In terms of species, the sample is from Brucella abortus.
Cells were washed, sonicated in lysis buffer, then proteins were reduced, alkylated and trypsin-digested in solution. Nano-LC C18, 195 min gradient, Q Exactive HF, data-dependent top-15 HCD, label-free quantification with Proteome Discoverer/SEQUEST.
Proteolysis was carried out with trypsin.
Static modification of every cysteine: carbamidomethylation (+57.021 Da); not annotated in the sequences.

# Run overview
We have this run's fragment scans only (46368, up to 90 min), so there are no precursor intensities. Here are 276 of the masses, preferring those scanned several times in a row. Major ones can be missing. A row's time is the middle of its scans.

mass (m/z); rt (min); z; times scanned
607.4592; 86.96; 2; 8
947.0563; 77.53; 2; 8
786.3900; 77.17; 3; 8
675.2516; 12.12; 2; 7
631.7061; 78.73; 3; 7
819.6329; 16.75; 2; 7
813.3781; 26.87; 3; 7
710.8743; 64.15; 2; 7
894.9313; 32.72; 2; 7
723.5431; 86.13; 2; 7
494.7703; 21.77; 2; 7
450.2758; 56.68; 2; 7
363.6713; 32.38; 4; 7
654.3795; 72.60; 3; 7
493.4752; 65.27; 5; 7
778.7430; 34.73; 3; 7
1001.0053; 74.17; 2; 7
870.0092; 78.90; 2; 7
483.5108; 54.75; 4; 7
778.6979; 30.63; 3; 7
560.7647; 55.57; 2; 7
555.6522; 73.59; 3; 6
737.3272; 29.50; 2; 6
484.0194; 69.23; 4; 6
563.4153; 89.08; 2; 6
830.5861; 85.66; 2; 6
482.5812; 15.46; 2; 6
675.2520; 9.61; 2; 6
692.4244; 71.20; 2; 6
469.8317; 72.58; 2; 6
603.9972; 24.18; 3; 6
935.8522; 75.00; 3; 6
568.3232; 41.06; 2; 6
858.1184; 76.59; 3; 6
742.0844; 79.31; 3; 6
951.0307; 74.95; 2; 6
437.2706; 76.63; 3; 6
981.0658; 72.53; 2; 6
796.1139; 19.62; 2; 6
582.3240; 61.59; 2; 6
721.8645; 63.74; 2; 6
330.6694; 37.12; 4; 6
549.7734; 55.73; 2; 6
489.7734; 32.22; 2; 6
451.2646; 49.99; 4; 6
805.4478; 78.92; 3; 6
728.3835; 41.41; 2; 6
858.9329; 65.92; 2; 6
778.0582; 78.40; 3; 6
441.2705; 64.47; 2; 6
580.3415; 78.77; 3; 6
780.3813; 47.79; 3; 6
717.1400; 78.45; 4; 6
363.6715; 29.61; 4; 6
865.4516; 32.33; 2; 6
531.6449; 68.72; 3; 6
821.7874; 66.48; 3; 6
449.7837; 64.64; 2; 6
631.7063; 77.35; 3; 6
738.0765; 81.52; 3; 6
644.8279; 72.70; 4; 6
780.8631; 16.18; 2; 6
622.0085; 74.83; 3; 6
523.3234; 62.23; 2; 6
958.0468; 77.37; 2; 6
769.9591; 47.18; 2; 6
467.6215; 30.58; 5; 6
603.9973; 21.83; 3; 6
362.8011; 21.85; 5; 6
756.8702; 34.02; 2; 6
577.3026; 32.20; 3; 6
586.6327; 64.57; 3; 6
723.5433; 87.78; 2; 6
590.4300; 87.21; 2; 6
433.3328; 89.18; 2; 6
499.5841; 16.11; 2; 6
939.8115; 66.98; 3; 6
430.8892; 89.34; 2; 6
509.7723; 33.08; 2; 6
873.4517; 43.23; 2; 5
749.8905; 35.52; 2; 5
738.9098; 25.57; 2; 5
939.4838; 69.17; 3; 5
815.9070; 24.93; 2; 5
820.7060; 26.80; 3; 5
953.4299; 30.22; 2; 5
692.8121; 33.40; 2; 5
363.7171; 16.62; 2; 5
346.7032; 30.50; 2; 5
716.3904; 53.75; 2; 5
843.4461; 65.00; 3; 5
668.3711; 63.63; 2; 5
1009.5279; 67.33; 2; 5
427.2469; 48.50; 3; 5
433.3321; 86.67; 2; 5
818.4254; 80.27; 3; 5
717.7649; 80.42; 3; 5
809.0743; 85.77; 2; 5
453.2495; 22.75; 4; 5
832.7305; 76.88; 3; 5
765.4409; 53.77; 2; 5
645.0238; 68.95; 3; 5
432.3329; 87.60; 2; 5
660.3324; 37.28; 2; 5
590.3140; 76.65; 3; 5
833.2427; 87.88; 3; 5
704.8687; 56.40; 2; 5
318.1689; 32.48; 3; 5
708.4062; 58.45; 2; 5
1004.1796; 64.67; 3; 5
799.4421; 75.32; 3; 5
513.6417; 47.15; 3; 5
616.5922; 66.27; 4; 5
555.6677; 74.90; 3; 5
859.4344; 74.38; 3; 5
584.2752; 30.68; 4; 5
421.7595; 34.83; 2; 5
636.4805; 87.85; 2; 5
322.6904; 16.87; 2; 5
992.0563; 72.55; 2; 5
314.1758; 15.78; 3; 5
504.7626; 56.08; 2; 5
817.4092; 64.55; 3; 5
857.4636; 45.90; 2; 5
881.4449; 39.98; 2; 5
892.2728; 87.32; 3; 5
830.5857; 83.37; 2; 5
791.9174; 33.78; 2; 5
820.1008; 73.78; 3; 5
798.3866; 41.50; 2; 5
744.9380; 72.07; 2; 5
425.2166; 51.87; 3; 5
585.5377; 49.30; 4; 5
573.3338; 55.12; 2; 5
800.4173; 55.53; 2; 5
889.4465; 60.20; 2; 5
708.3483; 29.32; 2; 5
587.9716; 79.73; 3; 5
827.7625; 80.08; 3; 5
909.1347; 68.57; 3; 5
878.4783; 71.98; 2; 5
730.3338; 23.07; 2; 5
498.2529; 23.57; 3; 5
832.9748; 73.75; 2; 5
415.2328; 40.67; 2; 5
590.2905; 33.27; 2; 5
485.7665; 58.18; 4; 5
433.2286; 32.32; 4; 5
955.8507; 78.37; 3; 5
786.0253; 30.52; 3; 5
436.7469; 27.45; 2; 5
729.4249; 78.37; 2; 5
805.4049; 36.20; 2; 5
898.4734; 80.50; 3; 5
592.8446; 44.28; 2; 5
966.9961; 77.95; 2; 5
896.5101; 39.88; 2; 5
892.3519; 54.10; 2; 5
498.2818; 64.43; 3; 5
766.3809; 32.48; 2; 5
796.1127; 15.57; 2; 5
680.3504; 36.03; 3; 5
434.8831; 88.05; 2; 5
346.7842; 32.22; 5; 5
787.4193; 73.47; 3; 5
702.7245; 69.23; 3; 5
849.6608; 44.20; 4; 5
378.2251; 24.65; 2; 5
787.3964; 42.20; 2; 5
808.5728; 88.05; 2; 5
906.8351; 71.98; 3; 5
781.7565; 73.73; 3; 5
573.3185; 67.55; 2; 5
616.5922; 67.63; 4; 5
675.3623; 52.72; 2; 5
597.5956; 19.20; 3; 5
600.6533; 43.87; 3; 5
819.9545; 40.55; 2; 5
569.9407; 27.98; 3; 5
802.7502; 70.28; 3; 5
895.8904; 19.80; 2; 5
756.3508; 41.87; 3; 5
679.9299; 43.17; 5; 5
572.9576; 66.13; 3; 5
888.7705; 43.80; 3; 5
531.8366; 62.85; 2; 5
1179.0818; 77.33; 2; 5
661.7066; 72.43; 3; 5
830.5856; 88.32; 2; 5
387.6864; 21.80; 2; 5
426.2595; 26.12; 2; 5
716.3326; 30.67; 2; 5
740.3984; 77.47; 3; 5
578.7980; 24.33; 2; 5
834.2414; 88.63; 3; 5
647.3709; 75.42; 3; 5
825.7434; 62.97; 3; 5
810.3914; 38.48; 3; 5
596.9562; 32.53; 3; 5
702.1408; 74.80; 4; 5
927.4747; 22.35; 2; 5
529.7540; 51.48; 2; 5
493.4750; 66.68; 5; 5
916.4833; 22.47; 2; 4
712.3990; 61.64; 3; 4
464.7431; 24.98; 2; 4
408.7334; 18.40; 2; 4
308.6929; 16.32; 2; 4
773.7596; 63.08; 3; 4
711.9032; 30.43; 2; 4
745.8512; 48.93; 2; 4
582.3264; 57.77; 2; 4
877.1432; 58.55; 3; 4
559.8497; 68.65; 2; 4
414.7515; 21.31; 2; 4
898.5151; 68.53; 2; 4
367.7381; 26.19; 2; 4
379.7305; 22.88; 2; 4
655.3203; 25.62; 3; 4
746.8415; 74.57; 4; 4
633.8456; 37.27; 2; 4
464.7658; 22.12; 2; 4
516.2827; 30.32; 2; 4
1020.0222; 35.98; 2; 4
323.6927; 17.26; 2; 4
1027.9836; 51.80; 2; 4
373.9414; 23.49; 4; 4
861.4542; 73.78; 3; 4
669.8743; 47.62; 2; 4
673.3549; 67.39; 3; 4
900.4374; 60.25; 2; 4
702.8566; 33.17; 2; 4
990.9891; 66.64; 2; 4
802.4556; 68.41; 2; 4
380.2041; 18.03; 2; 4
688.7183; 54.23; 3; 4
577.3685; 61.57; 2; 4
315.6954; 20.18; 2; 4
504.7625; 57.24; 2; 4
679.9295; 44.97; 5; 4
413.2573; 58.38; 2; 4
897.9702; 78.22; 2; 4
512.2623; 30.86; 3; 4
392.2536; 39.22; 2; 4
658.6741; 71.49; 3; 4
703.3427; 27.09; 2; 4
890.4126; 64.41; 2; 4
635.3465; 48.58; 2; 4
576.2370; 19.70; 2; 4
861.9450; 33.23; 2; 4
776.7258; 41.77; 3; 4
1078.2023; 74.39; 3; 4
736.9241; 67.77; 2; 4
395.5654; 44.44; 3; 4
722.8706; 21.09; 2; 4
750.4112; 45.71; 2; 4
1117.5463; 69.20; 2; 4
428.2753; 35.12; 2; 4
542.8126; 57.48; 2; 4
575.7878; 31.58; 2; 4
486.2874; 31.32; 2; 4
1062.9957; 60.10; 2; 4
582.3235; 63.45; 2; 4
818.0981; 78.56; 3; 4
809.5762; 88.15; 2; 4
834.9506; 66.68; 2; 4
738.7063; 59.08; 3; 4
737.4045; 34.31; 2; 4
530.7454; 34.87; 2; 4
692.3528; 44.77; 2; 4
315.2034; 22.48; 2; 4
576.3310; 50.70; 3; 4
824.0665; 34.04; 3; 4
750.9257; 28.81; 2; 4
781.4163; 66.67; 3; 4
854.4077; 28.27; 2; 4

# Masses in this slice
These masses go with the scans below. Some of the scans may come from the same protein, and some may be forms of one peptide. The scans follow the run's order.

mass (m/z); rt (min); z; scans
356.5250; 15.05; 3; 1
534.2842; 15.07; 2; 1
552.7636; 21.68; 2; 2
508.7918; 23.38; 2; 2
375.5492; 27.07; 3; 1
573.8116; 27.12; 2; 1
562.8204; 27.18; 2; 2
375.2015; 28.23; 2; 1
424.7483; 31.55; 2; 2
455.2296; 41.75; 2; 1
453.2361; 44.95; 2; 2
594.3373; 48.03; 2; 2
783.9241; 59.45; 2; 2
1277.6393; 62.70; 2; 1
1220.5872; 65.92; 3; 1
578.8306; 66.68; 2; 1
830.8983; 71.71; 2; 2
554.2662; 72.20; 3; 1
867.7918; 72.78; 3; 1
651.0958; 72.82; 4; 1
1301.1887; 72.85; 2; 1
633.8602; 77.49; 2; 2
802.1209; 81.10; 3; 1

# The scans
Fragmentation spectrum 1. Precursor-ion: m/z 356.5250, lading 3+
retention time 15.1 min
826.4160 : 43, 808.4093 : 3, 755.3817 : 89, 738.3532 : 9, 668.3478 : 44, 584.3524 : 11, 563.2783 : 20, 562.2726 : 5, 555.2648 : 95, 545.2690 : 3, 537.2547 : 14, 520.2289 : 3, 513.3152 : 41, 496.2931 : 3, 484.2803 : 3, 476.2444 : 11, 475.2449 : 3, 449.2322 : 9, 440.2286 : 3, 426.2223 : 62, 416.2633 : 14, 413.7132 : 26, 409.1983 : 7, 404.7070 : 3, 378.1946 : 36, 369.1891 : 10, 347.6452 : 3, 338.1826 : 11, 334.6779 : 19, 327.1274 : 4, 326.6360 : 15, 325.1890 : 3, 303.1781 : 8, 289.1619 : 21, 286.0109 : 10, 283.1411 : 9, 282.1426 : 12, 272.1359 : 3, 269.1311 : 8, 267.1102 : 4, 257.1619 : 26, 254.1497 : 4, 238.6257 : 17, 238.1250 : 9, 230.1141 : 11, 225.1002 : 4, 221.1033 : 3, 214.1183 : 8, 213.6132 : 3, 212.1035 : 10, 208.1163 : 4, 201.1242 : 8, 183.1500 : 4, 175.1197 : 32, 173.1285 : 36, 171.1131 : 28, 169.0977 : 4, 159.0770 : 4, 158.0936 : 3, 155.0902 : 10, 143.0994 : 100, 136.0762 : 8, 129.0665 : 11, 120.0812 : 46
Peaks accounted for:
- 158.0936: y1-17
- 159.0770: int. AS
- 171.1131: b2
- 173.1285: int. SI-28
- 175.1197: y1
- 201.1242: int. SI
- 212.1035: int. AAS-18
- 213.6132: y3^2+
- 214.1183: int. AAA
- 230.1141: int. AAS
- 267.1102: int. EH
- 269.1311: y4-18^2+
- 272.1359: y2-17
- 289.1619: y2
- 334.6779: y5^2+
- 369.1891: y6-18^2+
- 378.1946: y6^2+
- 404.7070: y7-18^2+
- 409.1983: y3-17
- 413.7132: y7^2+
- 426.2223: y3
- 440.2286: y8-18^2+
- 449.2322: y8^2+
- 537.2547: y4-18
- 555.2648: y4
- 668.3478: y5
- 738.3532: y6-17
- 755.3817: y6
- 808.4093: y7-18
- 826.4160: y7
Candidate sequences:
1. VAAASIEHNR [very strong]
Source protein: Aldehyde dehydrogenase family protein (BruAb1_0205, Q57FH0)

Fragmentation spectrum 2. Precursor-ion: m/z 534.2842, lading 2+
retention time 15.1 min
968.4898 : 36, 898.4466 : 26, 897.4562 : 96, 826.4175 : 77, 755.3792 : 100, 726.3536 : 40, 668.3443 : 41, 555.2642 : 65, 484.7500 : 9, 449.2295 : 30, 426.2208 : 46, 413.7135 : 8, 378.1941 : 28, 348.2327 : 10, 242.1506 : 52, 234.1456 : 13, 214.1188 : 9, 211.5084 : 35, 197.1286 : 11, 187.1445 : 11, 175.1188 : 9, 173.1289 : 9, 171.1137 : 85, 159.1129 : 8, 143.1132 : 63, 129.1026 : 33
The same neutral mass as scan 1, at another charge and at about the same time. The peaks in common include that scan's y3, y4, y5, y6, y6^2+, y7, y7^2+ and y8^2+.
Peaks accounted for:
- 171.1137: b2
- 175.1188: y1
- 214.1188: int. AAA
- 242.1506: b3
- 378.1941: y6^2+
- 413.7135: y7^2+
- 426.2208: y3
- 449.2295: y8^2+
- 484.7500: y9^2+
- 555.2642: y4
- 668.3443: y5
- 755.3792: y6
- 826.4175: y7
- 897.4562: y8
- 968.4898: y9
Candidate sequences:
1. VAAASIEHNR [very strong]
Source protein: Aldehyde dehydrogenase family protein (BruAb1_0205, Q57FH0)

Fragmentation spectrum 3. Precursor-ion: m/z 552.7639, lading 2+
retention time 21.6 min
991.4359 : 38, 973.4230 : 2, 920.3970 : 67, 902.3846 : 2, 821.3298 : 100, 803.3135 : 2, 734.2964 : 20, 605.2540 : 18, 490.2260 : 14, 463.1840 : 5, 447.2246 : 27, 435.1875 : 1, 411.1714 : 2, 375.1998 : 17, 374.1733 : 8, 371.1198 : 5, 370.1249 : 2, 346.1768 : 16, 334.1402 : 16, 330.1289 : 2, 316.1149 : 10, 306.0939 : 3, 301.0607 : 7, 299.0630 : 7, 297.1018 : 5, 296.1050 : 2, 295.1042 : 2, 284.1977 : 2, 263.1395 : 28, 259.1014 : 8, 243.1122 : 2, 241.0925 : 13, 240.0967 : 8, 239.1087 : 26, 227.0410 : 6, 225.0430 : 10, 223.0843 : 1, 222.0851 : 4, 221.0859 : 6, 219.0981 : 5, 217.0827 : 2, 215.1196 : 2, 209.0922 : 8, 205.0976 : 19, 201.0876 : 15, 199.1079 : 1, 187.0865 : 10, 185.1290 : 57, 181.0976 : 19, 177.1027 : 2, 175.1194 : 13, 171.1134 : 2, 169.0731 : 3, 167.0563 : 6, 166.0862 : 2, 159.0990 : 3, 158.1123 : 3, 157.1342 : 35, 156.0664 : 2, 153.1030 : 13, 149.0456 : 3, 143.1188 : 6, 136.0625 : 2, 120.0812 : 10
Peaks accounted for:
- 143.1188: int. AV-28
- 157.1342: a2
- 171.1134: int. AV
- 175.1194: y1
- 185.1290: b2
- 201.0876: int. AE
- 217.0827: int. SE
- 284.1977: b3
- 316.1149: int. DAE
- 375.1998: y3
- 411.1714: y7^2+
- 490.2260: y4
- 605.2540: y5
- 734.2964: y6
- 803.3135: y7-18
- 821.3298: y7
- 902.3846: y8-18
- 920.3970: y8
- 973.4230: y9-18
- 991.4359: y9
Candidate sequences:
1. IAVSEDDAER [very strong]
Source protein: Aspartyl/glutamyl-tRNA(Asn/Gln) amidotransferase subunit C (gatC, Q577Z4)

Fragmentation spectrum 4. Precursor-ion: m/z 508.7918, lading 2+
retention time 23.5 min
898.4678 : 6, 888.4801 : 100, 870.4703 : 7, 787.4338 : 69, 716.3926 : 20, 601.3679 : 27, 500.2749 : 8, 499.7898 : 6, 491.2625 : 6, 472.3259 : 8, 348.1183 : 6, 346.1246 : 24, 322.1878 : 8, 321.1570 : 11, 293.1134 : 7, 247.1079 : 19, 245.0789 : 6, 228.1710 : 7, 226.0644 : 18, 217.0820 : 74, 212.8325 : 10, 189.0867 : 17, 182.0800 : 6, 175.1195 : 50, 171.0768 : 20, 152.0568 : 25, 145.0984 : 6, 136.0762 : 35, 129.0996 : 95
Peaks accounted for:
- 175.1195: y1
- 217.0820: int. DE-28
- 245.0789: int. DE
- 472.3259: y4
- 499.7898: prec-18^2+
- 500.2749: prec-17^2+
- 601.3679: y5
- 716.3926: y6
- 787.4338: y7
- 870.4703: y8-18
- 888.4801: y8
Candidate sequences:
1. KTADEILAR [very strong]
Source protein: Aldehyde dehydrogenase family protein (BruAb1_0205, Q57FH0)

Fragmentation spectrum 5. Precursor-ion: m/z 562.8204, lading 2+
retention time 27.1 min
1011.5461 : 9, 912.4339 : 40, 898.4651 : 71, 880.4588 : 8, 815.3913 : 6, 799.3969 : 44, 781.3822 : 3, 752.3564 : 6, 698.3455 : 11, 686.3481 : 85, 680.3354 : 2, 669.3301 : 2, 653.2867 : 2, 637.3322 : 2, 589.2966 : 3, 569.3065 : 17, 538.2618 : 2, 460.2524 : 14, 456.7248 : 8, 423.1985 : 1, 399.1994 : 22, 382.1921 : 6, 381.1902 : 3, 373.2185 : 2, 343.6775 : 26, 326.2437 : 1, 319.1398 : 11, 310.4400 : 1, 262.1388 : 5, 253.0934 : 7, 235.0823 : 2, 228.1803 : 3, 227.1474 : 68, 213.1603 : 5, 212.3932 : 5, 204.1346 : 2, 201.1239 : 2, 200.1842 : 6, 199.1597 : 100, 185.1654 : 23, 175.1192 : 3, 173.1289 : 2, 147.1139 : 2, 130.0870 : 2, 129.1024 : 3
Peaks accounted for:
- 129.1024: y1-18
- 130.0870: y1-17
- 147.1139: y1
- 262.1388: y2
- 326.2437: b3
- 381.1902: y3-18
- 399.1994: y3
- 423.1985: int. GIHD
- 569.3065: y5
- 680.3354: y6-18
- 698.3455: y6
- 781.3822: y7-18
- 799.3969: y7
- 880.4588: y8-18
- 898.4651: y8
- 1011.5461: y9
Candidate sequences:
1. IIVTEGIHDK [very strong]
Source protein: Aldehyde dehydrogenase family protein (BruAb1_0205, Q57FH0)
Further peaks fit a co-eluting peptide: LVPEPESPTR [z=2] - y1 175.1192, b2 213.1603, y3 373.2185, y4 460.2524, y5 589.2966, y6 686.3481, y7 815.3913

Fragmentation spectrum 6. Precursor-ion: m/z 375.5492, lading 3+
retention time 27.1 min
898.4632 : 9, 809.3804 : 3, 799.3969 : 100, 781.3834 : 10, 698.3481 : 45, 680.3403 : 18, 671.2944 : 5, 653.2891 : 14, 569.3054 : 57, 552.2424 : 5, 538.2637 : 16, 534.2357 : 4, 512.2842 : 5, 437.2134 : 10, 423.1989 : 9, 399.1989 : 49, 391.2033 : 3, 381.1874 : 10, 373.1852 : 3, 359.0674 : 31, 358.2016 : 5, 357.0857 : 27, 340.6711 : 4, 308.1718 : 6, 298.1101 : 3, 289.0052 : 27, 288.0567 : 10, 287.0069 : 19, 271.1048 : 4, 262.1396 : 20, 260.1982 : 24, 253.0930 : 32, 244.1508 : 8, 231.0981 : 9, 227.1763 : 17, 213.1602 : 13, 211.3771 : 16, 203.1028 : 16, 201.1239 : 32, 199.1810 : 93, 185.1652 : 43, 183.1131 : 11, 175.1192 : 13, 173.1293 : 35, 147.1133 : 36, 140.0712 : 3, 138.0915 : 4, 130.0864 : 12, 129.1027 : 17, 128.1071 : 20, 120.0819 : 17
Same neutral mass as scan 5, at another charge and at about the same time. Recurring here: scan 5's y1, y2, y3, y5, y6, y7 and y8.
Peaks accounted for:
- 129.1027: y1-18
- 130.0864: y1-17
- 147.1133: y1
- 173.1293: int. VT-28
- 183.1131: int. VT-18
- 185.1652: int. IV-28
- 199.1810: a2
- 201.1239: int. VT
- 203.1028: int. TE-28
- 213.1602: int. IV
- 227.1763: b2
- 231.0981: int. TE
- 253.0930: int. HD
- 262.1396: y2
- 308.1718: int. GIH
- 340.6711: y6-18^2+
- 381.1874: y3-18
- 399.1989: y3
- 423.1989: int. GIHD
- 437.2134: int. EGIH
- 512.2842: y4
- 569.3054: y5
- 680.3403: y6-18
- 698.3481: y6
- 781.3834: y7-18
- 799.3969: y7
- 898.4632: y8
Candidate sequences:
1. IIVTEGIHDK [very strong]
Source protein: Aldehyde dehydrogenase family protein (BruAb1_0205, Q57FH0)

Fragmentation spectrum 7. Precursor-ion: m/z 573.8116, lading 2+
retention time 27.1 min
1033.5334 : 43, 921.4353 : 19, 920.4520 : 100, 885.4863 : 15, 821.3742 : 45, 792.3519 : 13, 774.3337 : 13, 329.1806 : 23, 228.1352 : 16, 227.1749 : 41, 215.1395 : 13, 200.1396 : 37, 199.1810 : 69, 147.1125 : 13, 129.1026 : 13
Relative to scan 5, this peptide measures about 21.98 Da heavier. Shared peaks include that scan's y1. Shifted by that mass: scan 5's y7 to 821.3742, y8 to 920.4520, y9 to 1033.5334.
Peaks accounted for:
- 129.1026: y1-18
- 147.1125: y1
- 199.1810: a2
- 227.1749: b2
- 821.3742: y7
- 885.4863: b8
- 920.4520: y8
- 1033.5334: y9
Candidate sequences:
1. IIVTEGIHDK, carrying a sodium ion in place of a proton (+21.982 Da) at an undetermined site [strong]
Source protein: Aldehyde dehydrogenase family protein (BruAb1_0205, Q57FH0)

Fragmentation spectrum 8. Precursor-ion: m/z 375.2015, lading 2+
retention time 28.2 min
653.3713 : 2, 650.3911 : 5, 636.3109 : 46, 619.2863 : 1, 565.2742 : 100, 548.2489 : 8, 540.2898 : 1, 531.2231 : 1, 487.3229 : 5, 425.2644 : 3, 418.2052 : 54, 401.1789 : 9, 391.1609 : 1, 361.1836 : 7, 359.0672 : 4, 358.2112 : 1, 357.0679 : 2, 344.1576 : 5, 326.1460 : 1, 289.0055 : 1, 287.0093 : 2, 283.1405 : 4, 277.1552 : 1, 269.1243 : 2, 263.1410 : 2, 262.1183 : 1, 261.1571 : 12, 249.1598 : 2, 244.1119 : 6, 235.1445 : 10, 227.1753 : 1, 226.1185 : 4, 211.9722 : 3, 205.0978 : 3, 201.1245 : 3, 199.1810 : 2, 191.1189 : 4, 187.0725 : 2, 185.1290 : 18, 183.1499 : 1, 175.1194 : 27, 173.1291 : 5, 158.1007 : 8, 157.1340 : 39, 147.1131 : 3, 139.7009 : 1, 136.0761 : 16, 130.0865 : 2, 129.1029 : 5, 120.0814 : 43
Peaks accounted for:
- 120.0814: F immonium
- 157.1340: a2
- 175.1194: y1
- 185.1290: b2
- 187.0725: int. GE
- 205.0978: int. FG
- 262.1183: int. FGG
- 283.1405: y5^2+
- 344.1576: y3-17
- 361.1836: y3
- 391.1609: int. FGGE
- 401.1789: y4-17
- 418.2052: y4
- 548.2489: y5-17
- 565.2742: y5
- 619.2863: y6-17
- 636.3109: y6
Candidate sequences:
1. LAFGGER [very strong]
Source protein: Aldehyde dehydrogenase family protein (BruAb1_0205, Q57FH0)

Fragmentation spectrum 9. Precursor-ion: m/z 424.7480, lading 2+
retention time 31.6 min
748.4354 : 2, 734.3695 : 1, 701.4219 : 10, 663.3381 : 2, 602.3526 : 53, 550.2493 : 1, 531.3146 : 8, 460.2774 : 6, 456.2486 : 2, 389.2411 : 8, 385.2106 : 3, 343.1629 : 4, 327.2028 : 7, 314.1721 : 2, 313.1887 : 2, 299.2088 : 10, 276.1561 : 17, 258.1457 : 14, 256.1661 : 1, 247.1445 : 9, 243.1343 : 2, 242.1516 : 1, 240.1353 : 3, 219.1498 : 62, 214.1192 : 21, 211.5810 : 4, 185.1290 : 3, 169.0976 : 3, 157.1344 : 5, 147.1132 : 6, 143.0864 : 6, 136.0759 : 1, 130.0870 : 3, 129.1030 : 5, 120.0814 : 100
Peaks accounted for:
- 120.0814: F immonium
- 129.1030: y1-18
- 130.0870: y1-17
- 147.1132: y1
- 157.1344: int. AI-28
- 185.1290: int. AI
- 214.1192: int. AAA
- 219.1498: a2
- 242.1516: int. VAA
- 243.1343: int. IE
- 247.1445: b2
- 256.1661: int. AAI
- 258.1457: y2-18
- 276.1561: y2
- 313.1887: int. VAAA
- 314.1721: int. AIE
- 327.2028: int. AAAI
- 385.2106: int. AAIE
- 389.2411: y3
- 460.2774: y4
- 531.3146: y5
- 602.3526: y6
- 701.4219: y7
Candidate sequences:
1. FVAAAIEK [very strong]
Source protein: Aldehyde dehydrogenase family protein (BruAb1_0205, Q57FH0)

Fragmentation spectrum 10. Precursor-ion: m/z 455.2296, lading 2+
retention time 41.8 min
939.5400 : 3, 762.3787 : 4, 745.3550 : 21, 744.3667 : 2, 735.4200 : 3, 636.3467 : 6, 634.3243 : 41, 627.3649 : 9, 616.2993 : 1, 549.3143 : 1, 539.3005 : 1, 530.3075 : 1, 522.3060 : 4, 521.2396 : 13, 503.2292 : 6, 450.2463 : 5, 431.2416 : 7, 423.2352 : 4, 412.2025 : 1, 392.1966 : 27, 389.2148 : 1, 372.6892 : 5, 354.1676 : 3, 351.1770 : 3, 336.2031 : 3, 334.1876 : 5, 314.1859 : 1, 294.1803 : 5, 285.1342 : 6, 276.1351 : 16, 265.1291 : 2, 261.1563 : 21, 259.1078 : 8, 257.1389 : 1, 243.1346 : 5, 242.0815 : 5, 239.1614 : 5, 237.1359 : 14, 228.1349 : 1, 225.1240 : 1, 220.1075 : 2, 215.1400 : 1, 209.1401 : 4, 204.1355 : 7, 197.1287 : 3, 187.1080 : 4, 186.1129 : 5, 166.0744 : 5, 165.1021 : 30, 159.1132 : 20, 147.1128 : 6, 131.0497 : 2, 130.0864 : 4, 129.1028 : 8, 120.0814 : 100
Peaks accounted for:
- 120.0814: F immonium
- 129.1028: y1-18
- 130.0864: y1-17
- 147.1128: y1
- 187.1080: y2-17
- 204.1355: y2
- 215.1400: int. LE-28
- 225.1240: int. LE-18
- 243.1346: int. LE
- 259.1078: b2-17
- 261.1563: y3
- 276.1351: b2
- 372.6892: y7-18^2+
- 389.2148: b3
- 392.1966: y4
- 503.2292: y5-18
- 521.2396: y5
- 634.3243: y6
- 744.3667: y7-18
- 745.3550: y7-17
- 762.3787: y7
Candidate sequences:
1. FQLEMGGK [very strong]
Source protein: Aldehyde dehydrogenase family protein (BruAb1_0205, Q57FH0)
Further peaks fit a co-eluting peptide: SVVHVNVPVHFK [z=3] - y2 294.1803, b4 423.2352, y3 431.2416, b5 522.3060, y4 530.3075, y5 627.3649, b6 636.3467, b7 735.4200, y8 939.5400

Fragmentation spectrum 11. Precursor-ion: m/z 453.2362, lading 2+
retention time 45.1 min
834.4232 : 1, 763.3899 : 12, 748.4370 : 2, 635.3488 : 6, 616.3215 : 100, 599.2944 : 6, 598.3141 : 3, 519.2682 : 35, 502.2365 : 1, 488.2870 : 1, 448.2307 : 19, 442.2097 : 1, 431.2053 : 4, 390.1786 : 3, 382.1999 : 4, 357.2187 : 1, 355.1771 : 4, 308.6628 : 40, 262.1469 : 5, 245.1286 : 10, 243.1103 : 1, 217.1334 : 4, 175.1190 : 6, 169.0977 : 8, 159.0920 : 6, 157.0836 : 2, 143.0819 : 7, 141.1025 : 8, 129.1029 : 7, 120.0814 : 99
Peaks accounted for:
- 120.0814: F immonium
- 141.1025: int. PA-28
- 143.0819: b2
- 159.0920: W immonium
- 169.0977: int. PA
- 175.1190: y1
- 217.1334: int. FP-28
- 245.1286: int. FP
- 308.6628: y5^2+
- 355.1771: int. PAW
- 382.1999: y6^2+
- 431.2053: y3-17
- 442.2097: int. PAWS
- 448.2307: y3
- 502.2365: y4-17
- 519.2682: y4
- 598.3141: y5-18
- 599.2944: y5-17
- 616.3215: y5
- 763.3899: y6
- 834.4232: y7
Candidate sequences:
1. AAFPAWSR [very strong]
Source protein: Aldehyde dehydrogenase family protein (BruAb1_0205, Q57FH0)

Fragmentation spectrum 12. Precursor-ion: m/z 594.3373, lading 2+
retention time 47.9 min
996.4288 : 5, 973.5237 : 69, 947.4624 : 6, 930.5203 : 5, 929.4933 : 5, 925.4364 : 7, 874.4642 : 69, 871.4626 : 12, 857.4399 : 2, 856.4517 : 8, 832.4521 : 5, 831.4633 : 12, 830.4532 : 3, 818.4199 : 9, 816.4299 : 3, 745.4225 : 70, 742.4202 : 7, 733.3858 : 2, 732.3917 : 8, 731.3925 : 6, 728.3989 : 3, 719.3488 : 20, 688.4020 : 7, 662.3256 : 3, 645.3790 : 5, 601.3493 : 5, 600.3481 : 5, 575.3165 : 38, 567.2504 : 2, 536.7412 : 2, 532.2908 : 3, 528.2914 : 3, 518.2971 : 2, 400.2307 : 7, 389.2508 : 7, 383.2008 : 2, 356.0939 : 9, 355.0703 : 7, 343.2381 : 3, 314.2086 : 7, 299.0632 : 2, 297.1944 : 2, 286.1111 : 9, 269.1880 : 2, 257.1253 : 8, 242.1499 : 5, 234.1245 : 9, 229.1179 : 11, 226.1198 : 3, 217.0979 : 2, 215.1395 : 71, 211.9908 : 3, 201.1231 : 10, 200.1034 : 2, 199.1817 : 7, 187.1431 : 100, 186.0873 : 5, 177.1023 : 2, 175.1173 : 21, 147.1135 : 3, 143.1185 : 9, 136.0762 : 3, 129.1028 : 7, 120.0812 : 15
Peaks accounted for:
- 175.1173: y1
- 187.1431: a2
- 201.1231: int. VE-28
- 215.1395: b2
- 229.1179: int. VE
- 314.2086: b3
- 389.2508: y3
- 518.2971: y4
- 575.3165: y5
- 688.4020: y6
- 728.3989: y7-17
- 745.4225: y7
- 856.4517: y8-18
- 857.4399: y8-17
- 874.4642: y8
- 973.5237: y9
Candidate sequences:
1. TLVEGIGETIR [very strong]
Source protein: Aldehyde dehydrogenase family protein (BruAb1_0205, Q57FH0)

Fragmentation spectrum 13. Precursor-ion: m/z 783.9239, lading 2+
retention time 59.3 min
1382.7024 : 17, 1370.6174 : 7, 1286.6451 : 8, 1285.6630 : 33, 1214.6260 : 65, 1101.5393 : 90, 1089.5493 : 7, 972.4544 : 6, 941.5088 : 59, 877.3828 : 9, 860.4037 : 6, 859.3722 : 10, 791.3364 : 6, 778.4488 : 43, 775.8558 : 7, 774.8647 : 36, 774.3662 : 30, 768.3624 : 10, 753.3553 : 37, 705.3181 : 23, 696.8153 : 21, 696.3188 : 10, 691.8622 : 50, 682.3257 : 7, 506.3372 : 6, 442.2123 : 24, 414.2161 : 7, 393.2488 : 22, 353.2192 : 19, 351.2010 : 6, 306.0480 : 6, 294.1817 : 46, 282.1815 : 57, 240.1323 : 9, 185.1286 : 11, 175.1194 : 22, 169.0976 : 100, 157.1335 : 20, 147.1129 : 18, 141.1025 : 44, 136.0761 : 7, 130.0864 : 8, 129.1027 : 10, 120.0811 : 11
Peaks accounted for:
- 120.0811: F immonium
- 129.1027: y1-18
- 130.0864: y1-17
- 136.0761: Y immonium
- 141.1025: int. AP-28
- 147.1129: y1
- 157.1335: a2
- 169.0976: int. AP
- 185.1286: b2
- 240.1323: int. APA
- 282.1815: b3
- 294.1817: y2
- 353.2192: b4
- 393.2488: y3
- 442.2123: int. PALC
- 506.3372: y4
- 691.8622: y12^2+
- 778.4488: y7
- 941.5088: y8
- 1101.5393: y9
- 1214.6260: y10
- 1285.6630: y11
Candidate sequences:
1. IAPALCYGNTIVFK [very strong]
Source protein: Aldehyde dehydrogenase family protein (BruAb1_0205, Q57FH0)

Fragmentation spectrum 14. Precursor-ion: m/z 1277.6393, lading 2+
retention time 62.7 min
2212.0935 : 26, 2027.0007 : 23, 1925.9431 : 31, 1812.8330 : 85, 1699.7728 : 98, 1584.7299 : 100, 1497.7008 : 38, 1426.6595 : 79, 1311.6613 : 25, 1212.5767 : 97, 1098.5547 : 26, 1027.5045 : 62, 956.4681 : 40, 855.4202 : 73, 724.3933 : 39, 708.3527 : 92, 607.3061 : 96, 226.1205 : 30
Peaks accounted for:
- 226.1205: b3-18
- 607.3061: y7
- 708.3527: y8
- 724.3933: b8-18
- 855.4202: y9
- 956.4681: y10
- 1027.5045: y11
- 1098.5547: y12
- 1212.5767: y13
- 1311.6613: y14
- 1426.6595: y15
- 1497.7008: y16
- 1584.7299: y17
- 1699.7728: y18
- 1812.8330: y19
- 1925.9431: y20
- 2027.0007: y21
- 2212.0935: y23
Candidate sequences:
1. GSVVGQTILDSADVNAATFTGSTGTGK [very strong]
Source protein: Aldehyde dehydrogenase family protein (BruAb1_0205, Q57FH0)

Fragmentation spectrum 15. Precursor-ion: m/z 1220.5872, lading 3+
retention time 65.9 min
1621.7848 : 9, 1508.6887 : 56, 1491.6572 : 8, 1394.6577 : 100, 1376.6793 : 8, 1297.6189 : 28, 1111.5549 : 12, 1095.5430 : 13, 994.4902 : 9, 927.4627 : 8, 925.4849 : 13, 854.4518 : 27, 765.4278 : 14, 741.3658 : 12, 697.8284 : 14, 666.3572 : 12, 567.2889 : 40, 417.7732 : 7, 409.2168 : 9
Peaks accounted for:
- 409.2168: y3
- 567.2889: y5
- 666.3572: y6
- 697.8284: y13^2+
- 741.3658: b6
- 765.4278: y7
- 854.4518: b7
- 925.4849: b8
- 994.4902: y9
- 1095.5430: y10
- 1111.5549: b10
- 1297.6189: b11
- 1394.6577: y13
- 1491.6572: y14-17
- 1508.6887: y14
- 1621.7848: y15
Candidate sequences:
1. TFHQNLIAGEWVGGDDIANINPSDTNDVVGTYAR [strong]
Source protein: Aldehyde dehydrogenase family protein (BruAb1_0205, Q57FH0)

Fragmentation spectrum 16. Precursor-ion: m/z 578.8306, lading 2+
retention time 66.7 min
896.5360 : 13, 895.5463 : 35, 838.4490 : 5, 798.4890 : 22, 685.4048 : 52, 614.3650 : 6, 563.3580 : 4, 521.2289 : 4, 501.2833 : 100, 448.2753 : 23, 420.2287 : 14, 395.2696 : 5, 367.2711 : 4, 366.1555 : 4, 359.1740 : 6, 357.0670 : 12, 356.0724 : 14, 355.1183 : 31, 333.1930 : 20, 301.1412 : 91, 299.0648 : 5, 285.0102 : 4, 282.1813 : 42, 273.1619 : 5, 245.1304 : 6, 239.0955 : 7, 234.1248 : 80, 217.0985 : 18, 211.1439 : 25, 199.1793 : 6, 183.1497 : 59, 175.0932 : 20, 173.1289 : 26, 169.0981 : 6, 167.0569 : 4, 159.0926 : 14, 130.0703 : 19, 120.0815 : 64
Peaks accounted for:
- 120.0815: F immonium
- 159.0926: W immonium
- 169.0981: int. PA
- 183.1497: int. PI-28
- 211.1439: int. PI
- 234.1248: a2
- 245.1304: int. FP
- 282.1813: int. PIA
- 333.1930: y2
- 359.1740: b3
- 395.2696: int. PIAI
- 448.2753: y8^2+
- 501.2833: y4
- 563.3580: int. PIAIPA
- 614.3650: y5
- 685.4048: y6
- 798.4890: y7
- 895.5463: y8
Candidate sequences:
1. NFPIAIPAWK [very strong]
Source protein: Aldehyde dehydrogenase family protein (BruAb1_0205, Q57FH0)

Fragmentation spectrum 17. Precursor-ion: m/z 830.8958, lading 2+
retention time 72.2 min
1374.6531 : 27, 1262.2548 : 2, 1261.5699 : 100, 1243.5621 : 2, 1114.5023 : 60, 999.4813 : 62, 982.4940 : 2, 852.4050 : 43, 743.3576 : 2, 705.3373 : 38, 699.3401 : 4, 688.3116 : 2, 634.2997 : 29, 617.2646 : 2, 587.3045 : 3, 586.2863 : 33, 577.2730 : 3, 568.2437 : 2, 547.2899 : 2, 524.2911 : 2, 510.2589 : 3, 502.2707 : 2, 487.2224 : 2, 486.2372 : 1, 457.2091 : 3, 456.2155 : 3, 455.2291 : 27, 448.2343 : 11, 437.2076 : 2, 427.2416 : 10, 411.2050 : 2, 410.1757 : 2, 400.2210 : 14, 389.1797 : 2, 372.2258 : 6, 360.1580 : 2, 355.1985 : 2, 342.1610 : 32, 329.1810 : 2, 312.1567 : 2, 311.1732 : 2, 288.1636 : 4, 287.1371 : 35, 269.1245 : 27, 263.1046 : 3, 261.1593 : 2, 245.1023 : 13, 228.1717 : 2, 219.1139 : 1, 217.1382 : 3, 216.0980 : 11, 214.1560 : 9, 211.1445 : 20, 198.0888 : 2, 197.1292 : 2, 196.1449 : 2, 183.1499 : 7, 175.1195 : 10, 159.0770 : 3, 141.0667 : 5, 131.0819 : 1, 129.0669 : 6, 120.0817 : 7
Peaks accounted for:
- 120.0817: F immonium
- 129.0669: int. AG
- 131.0819: a2
- 141.0667: b2-18
- 159.0770: b2
- 175.1195: y1
- 198.0888: int. SQ-18
- 216.0980: int. SQ
- 219.1139: int. FA
- 261.1593: int. IF
- 263.1046: int. FD
- 269.1245: b3-18
- 287.1371: b3
- 311.1732: int. SQI-18
- 329.1810: int. SQI
- 372.2258: a4
- 400.2210: b4
- 410.1757: int. FDF
- 448.2343: y3
- 547.2899: b5
- 577.2730: y4
- 634.2997: y5
- 688.3116: y6-17
- 705.3373: y6
- 852.4050: y7
- 999.4813: y8
- 1114.5023: y9
- 1243.5621: y10-18
- 1261.5699: y10
- 1374.6531: y11
Candidate sequences:
1. ASQIFDFFAGECLR [very strong]
Source protein: Aldehyde dehydrogenase family protein (BruAb1_0205, Q57FH0)

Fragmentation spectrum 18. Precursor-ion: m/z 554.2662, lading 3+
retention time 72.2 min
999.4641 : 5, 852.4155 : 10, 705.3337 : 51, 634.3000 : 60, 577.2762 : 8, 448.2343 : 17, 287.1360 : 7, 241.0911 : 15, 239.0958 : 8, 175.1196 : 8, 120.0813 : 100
Same neutral mass as scan 17, at another charge and at about the same time. Recurring here: that scan's b3, y1, y3, y4, y5, y6, y7 and y8.
Peaks accounted for:
- 120.0813: F immonium
- 175.1196: y1
- 287.1360: b3
- 448.2343: y3
- 577.2762: y4
- 634.3000: y5
- 705.3337: y6
- 852.4155: y7
- 999.4641: y8
Candidate sequences:
1. ASQIFDFFAGECLR [very strong]
Source protein: Aldehyde dehydrogenase family protein (BruAb1_0205, Q57FH0)

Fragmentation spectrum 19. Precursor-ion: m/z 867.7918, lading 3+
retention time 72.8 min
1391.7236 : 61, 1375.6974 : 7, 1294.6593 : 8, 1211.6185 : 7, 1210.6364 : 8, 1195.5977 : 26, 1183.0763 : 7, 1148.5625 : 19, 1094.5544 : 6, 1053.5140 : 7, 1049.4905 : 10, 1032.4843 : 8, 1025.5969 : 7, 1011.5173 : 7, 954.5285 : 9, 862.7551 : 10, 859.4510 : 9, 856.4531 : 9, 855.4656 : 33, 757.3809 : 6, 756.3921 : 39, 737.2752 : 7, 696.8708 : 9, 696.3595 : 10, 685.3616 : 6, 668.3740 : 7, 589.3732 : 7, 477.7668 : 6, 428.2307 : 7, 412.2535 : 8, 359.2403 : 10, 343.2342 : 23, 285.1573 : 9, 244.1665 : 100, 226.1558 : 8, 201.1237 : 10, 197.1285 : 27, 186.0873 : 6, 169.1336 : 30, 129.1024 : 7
Peaks accounted for:
- 129.1024: y1-18
- 169.1336: int. PV-28
- 186.0873: int. AN
- 197.1285: int. PV
- 201.1237: b2
- 226.1558: y2-18
- 244.1665: y2
- 285.1573: int. VAN
- 343.2342: y3
- 589.3732: y5
- 685.3616: b8
- 696.3595: y12^2+
- 756.3921: b9
- 855.4656: b10
- 954.5285: b11
- 1094.5544: y9
- 1195.5977: y10
- 1210.6364: b14
- 1294.6593: y11
- 1391.7236: y12
Candidate sequences:
1. VTDGGIAAAVVANAPVTEDNFFVVPK [strong]
Source protein: Aspartyl/glutamyl-tRNA(Asn/Gln) amidotransferase subunit C (gatC, Q577Z4)

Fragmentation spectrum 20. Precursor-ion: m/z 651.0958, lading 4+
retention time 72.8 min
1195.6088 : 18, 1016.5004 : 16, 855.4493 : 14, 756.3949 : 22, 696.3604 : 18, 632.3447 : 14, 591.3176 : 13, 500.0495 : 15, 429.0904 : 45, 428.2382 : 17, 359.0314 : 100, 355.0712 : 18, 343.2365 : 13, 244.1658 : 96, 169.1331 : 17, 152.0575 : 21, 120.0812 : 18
Same neutral mass as scan 19, in a different charge state and at about the same time. The peaks in common include scan 19's b9, b10, y2, y3, y10 and y12^2+.
Peaks accounted for:
- 120.0812: F immonium
- 244.1658: y2
- 343.2365: y3
- 696.3604: y12^2+
- 756.3949: b9
- 855.4493: b10
- 1195.6088: y10
Candidate sequences:
1. VTDGGIAAAVVANAPVTEDNFFVVPK [weak]
Source protein: Aspartyl/glutamyl-tRNA(Asn/Gln) amidotransferase subunit C (gatC, Q577Z4), if the peptide is right

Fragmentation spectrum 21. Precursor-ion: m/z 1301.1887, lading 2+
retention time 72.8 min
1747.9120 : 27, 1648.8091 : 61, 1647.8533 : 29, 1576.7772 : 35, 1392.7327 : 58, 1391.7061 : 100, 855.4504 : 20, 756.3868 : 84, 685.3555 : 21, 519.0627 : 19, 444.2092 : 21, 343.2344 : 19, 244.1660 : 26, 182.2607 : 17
The same neutral mass as scan 19, in a different charge state and at about the same time. The peaks in common include scan 19's b8, b9, b10, y2, y3 and y12.
Peaks accounted for:
- 244.1660: y2
- 343.2344: y3
- 685.3555: b8
- 756.3868: b9
- 855.4504: b10
- 1391.7061: y12
- 1576.7772: y14
- 1647.8533: y15
Candidate sequences:
1. VTDGGIAAAVVANAPVTEDNFFVVPK [strong]
Source protein: Aspartyl/glutamyl-tRNA(Asn/Gln) amidotransferase subunit C (gatC, Q577Z4)

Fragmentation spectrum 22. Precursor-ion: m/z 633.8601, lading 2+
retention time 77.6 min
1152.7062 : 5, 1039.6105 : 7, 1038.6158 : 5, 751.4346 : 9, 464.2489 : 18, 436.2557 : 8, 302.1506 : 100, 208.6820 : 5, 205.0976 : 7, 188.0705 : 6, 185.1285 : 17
Peaks accounted for:
- 205.0976: y1
- 302.1506: y2
- 464.2489: b5-18
- 751.4346: b8
Candidate sequences:
1. EPVGVVGIITPW [strong]
Source protein: Aldehyde dehydrogenase family protein (BruAb1_0205, Q57FH0)

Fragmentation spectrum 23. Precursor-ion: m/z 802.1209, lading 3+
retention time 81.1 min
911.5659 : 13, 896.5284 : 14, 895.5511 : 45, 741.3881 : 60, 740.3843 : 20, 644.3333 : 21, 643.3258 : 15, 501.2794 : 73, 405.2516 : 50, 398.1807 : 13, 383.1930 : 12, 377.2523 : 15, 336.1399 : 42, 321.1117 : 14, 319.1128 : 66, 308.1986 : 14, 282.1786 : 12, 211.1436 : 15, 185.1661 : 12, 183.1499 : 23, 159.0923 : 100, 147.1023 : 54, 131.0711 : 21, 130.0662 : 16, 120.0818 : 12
Peaks accounted for:
- 120.0818: F immonium
- 159.0923: W immonium
- 282.1786: int. PIA
- 383.1930: b4
- 398.1807: int. PWN
- 501.2794: y4
- 895.5511: y8
Candidate sequences:
1. EPVGVVGIITPWNFPIAIPAWK [weak]
Source protein: Aldehyde dehydrogenase family protein (BruAb1_0205, Q57FH0), if the peptide is right

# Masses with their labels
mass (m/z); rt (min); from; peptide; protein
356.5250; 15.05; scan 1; VAAASIEHNR; Aldehyde dehydrogenase family protein (Q57FH0)
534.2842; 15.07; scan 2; VAAASIEHNR; Aldehyde dehydrogenase family protein (Q57FH0)
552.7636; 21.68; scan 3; IAVSEDDAER; gatC
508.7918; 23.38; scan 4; KTADEILAR; Aldehyde dehydrogenase family protein (Q57FH0)
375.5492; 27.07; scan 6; IIVTEGIHDK; Aldehyde dehydrogenase family protein (Q57FH0)
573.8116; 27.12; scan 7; IIVTEGIHDK, carrying a sodium ion in place of a proton (+21.982 Da) at an undetermined site; Aldehyde dehydrogenase family protein (Q57FH0)
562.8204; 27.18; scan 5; IIVTEGIHDK; Aldehyde dehydrogenase family protein (Q57FH0)
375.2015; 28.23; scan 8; LAFGGER; Aldehyde dehydrogenase family protein (Q57FH0)
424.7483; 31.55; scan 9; FVAAAIEK; Aldehyde dehydrogenase family protein (Q57FH0)
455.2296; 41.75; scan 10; FQLEMGGK; Aldehyde dehydrogenase family protein (Q57FH0)
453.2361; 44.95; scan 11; AAFPAWSR; Aldehyde dehydrogenase family protein (Q57FH0)
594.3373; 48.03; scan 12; TLVEGIGETIR; Aldehyde dehydrogenase family protein (Q57FH0)
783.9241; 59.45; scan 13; IAPALCYGNTIVFK; Aldehyde dehydrogenase family protein (Q57FH0)
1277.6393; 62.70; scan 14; GSVVGQTILDSADVNAATFTGSTGTGK; Aldehyde dehydrogenase family protein (Q57FH0)
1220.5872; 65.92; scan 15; TFHQNLIAGEWVGGDDIANINPSDTNDVVGTYAR; Aldehyde dehydrogenase family protein (Q57FH0)
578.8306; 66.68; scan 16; NFPIAIPAWK; Aldehyde dehydrogenase family protein (Q57FH0)
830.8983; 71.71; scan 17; ASQIFDFFAGECLR; Aldehyde dehydrogenase family protein (Q57FH0)
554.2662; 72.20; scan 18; ASQIFDFFAGECLR; Aldehyde dehydrogenase family protein (Q57FH0)
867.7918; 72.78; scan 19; VTDGGIAAAVVANAPVTEDNFFVVPK; gatC
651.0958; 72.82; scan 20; VTDGGIAAAVVANAPVTEDNFFVVPK (uncertain); gatC, if the peptide is right
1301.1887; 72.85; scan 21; VTDGGIAAAVVANAPVTEDNFFVVPK; gatC
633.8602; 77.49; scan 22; EPVGVVGIITPW; Aldehyde dehydrogenase family protein (Q57FH0)
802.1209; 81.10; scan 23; EPVGVVGIITPWNFPIAIPAWK (uncertain); Aldehyde dehydrogenase family protein (Q57FH0), if the peptide is right

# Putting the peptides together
- Scans 1, 2, 4, 5, 6, 7, 8, 9, 10, 11, 12, 13, 14, 15, 16, 17, 18 and 22: 14 peptides of Aldehyde dehydrogenase family protein (BruAb1_0205, Q57FH0). These scans cover residues 2-35, 50-57, 69-77, 92-116, 136-171, 204-230, 232-241, 243-250, 286-303 and 345-351 of its 477 residues. Scan 23 may belong here too.
- Scans 3, 19 and 21: 2 peptides of Aspartyl/glutamyl-tRNA(Asn/Gln) amidotransferase subunit C (gatC, Q577Z4). These scans cover residues 17-26 and 67-92 of its 95 residues. Scan 20 may belong here too.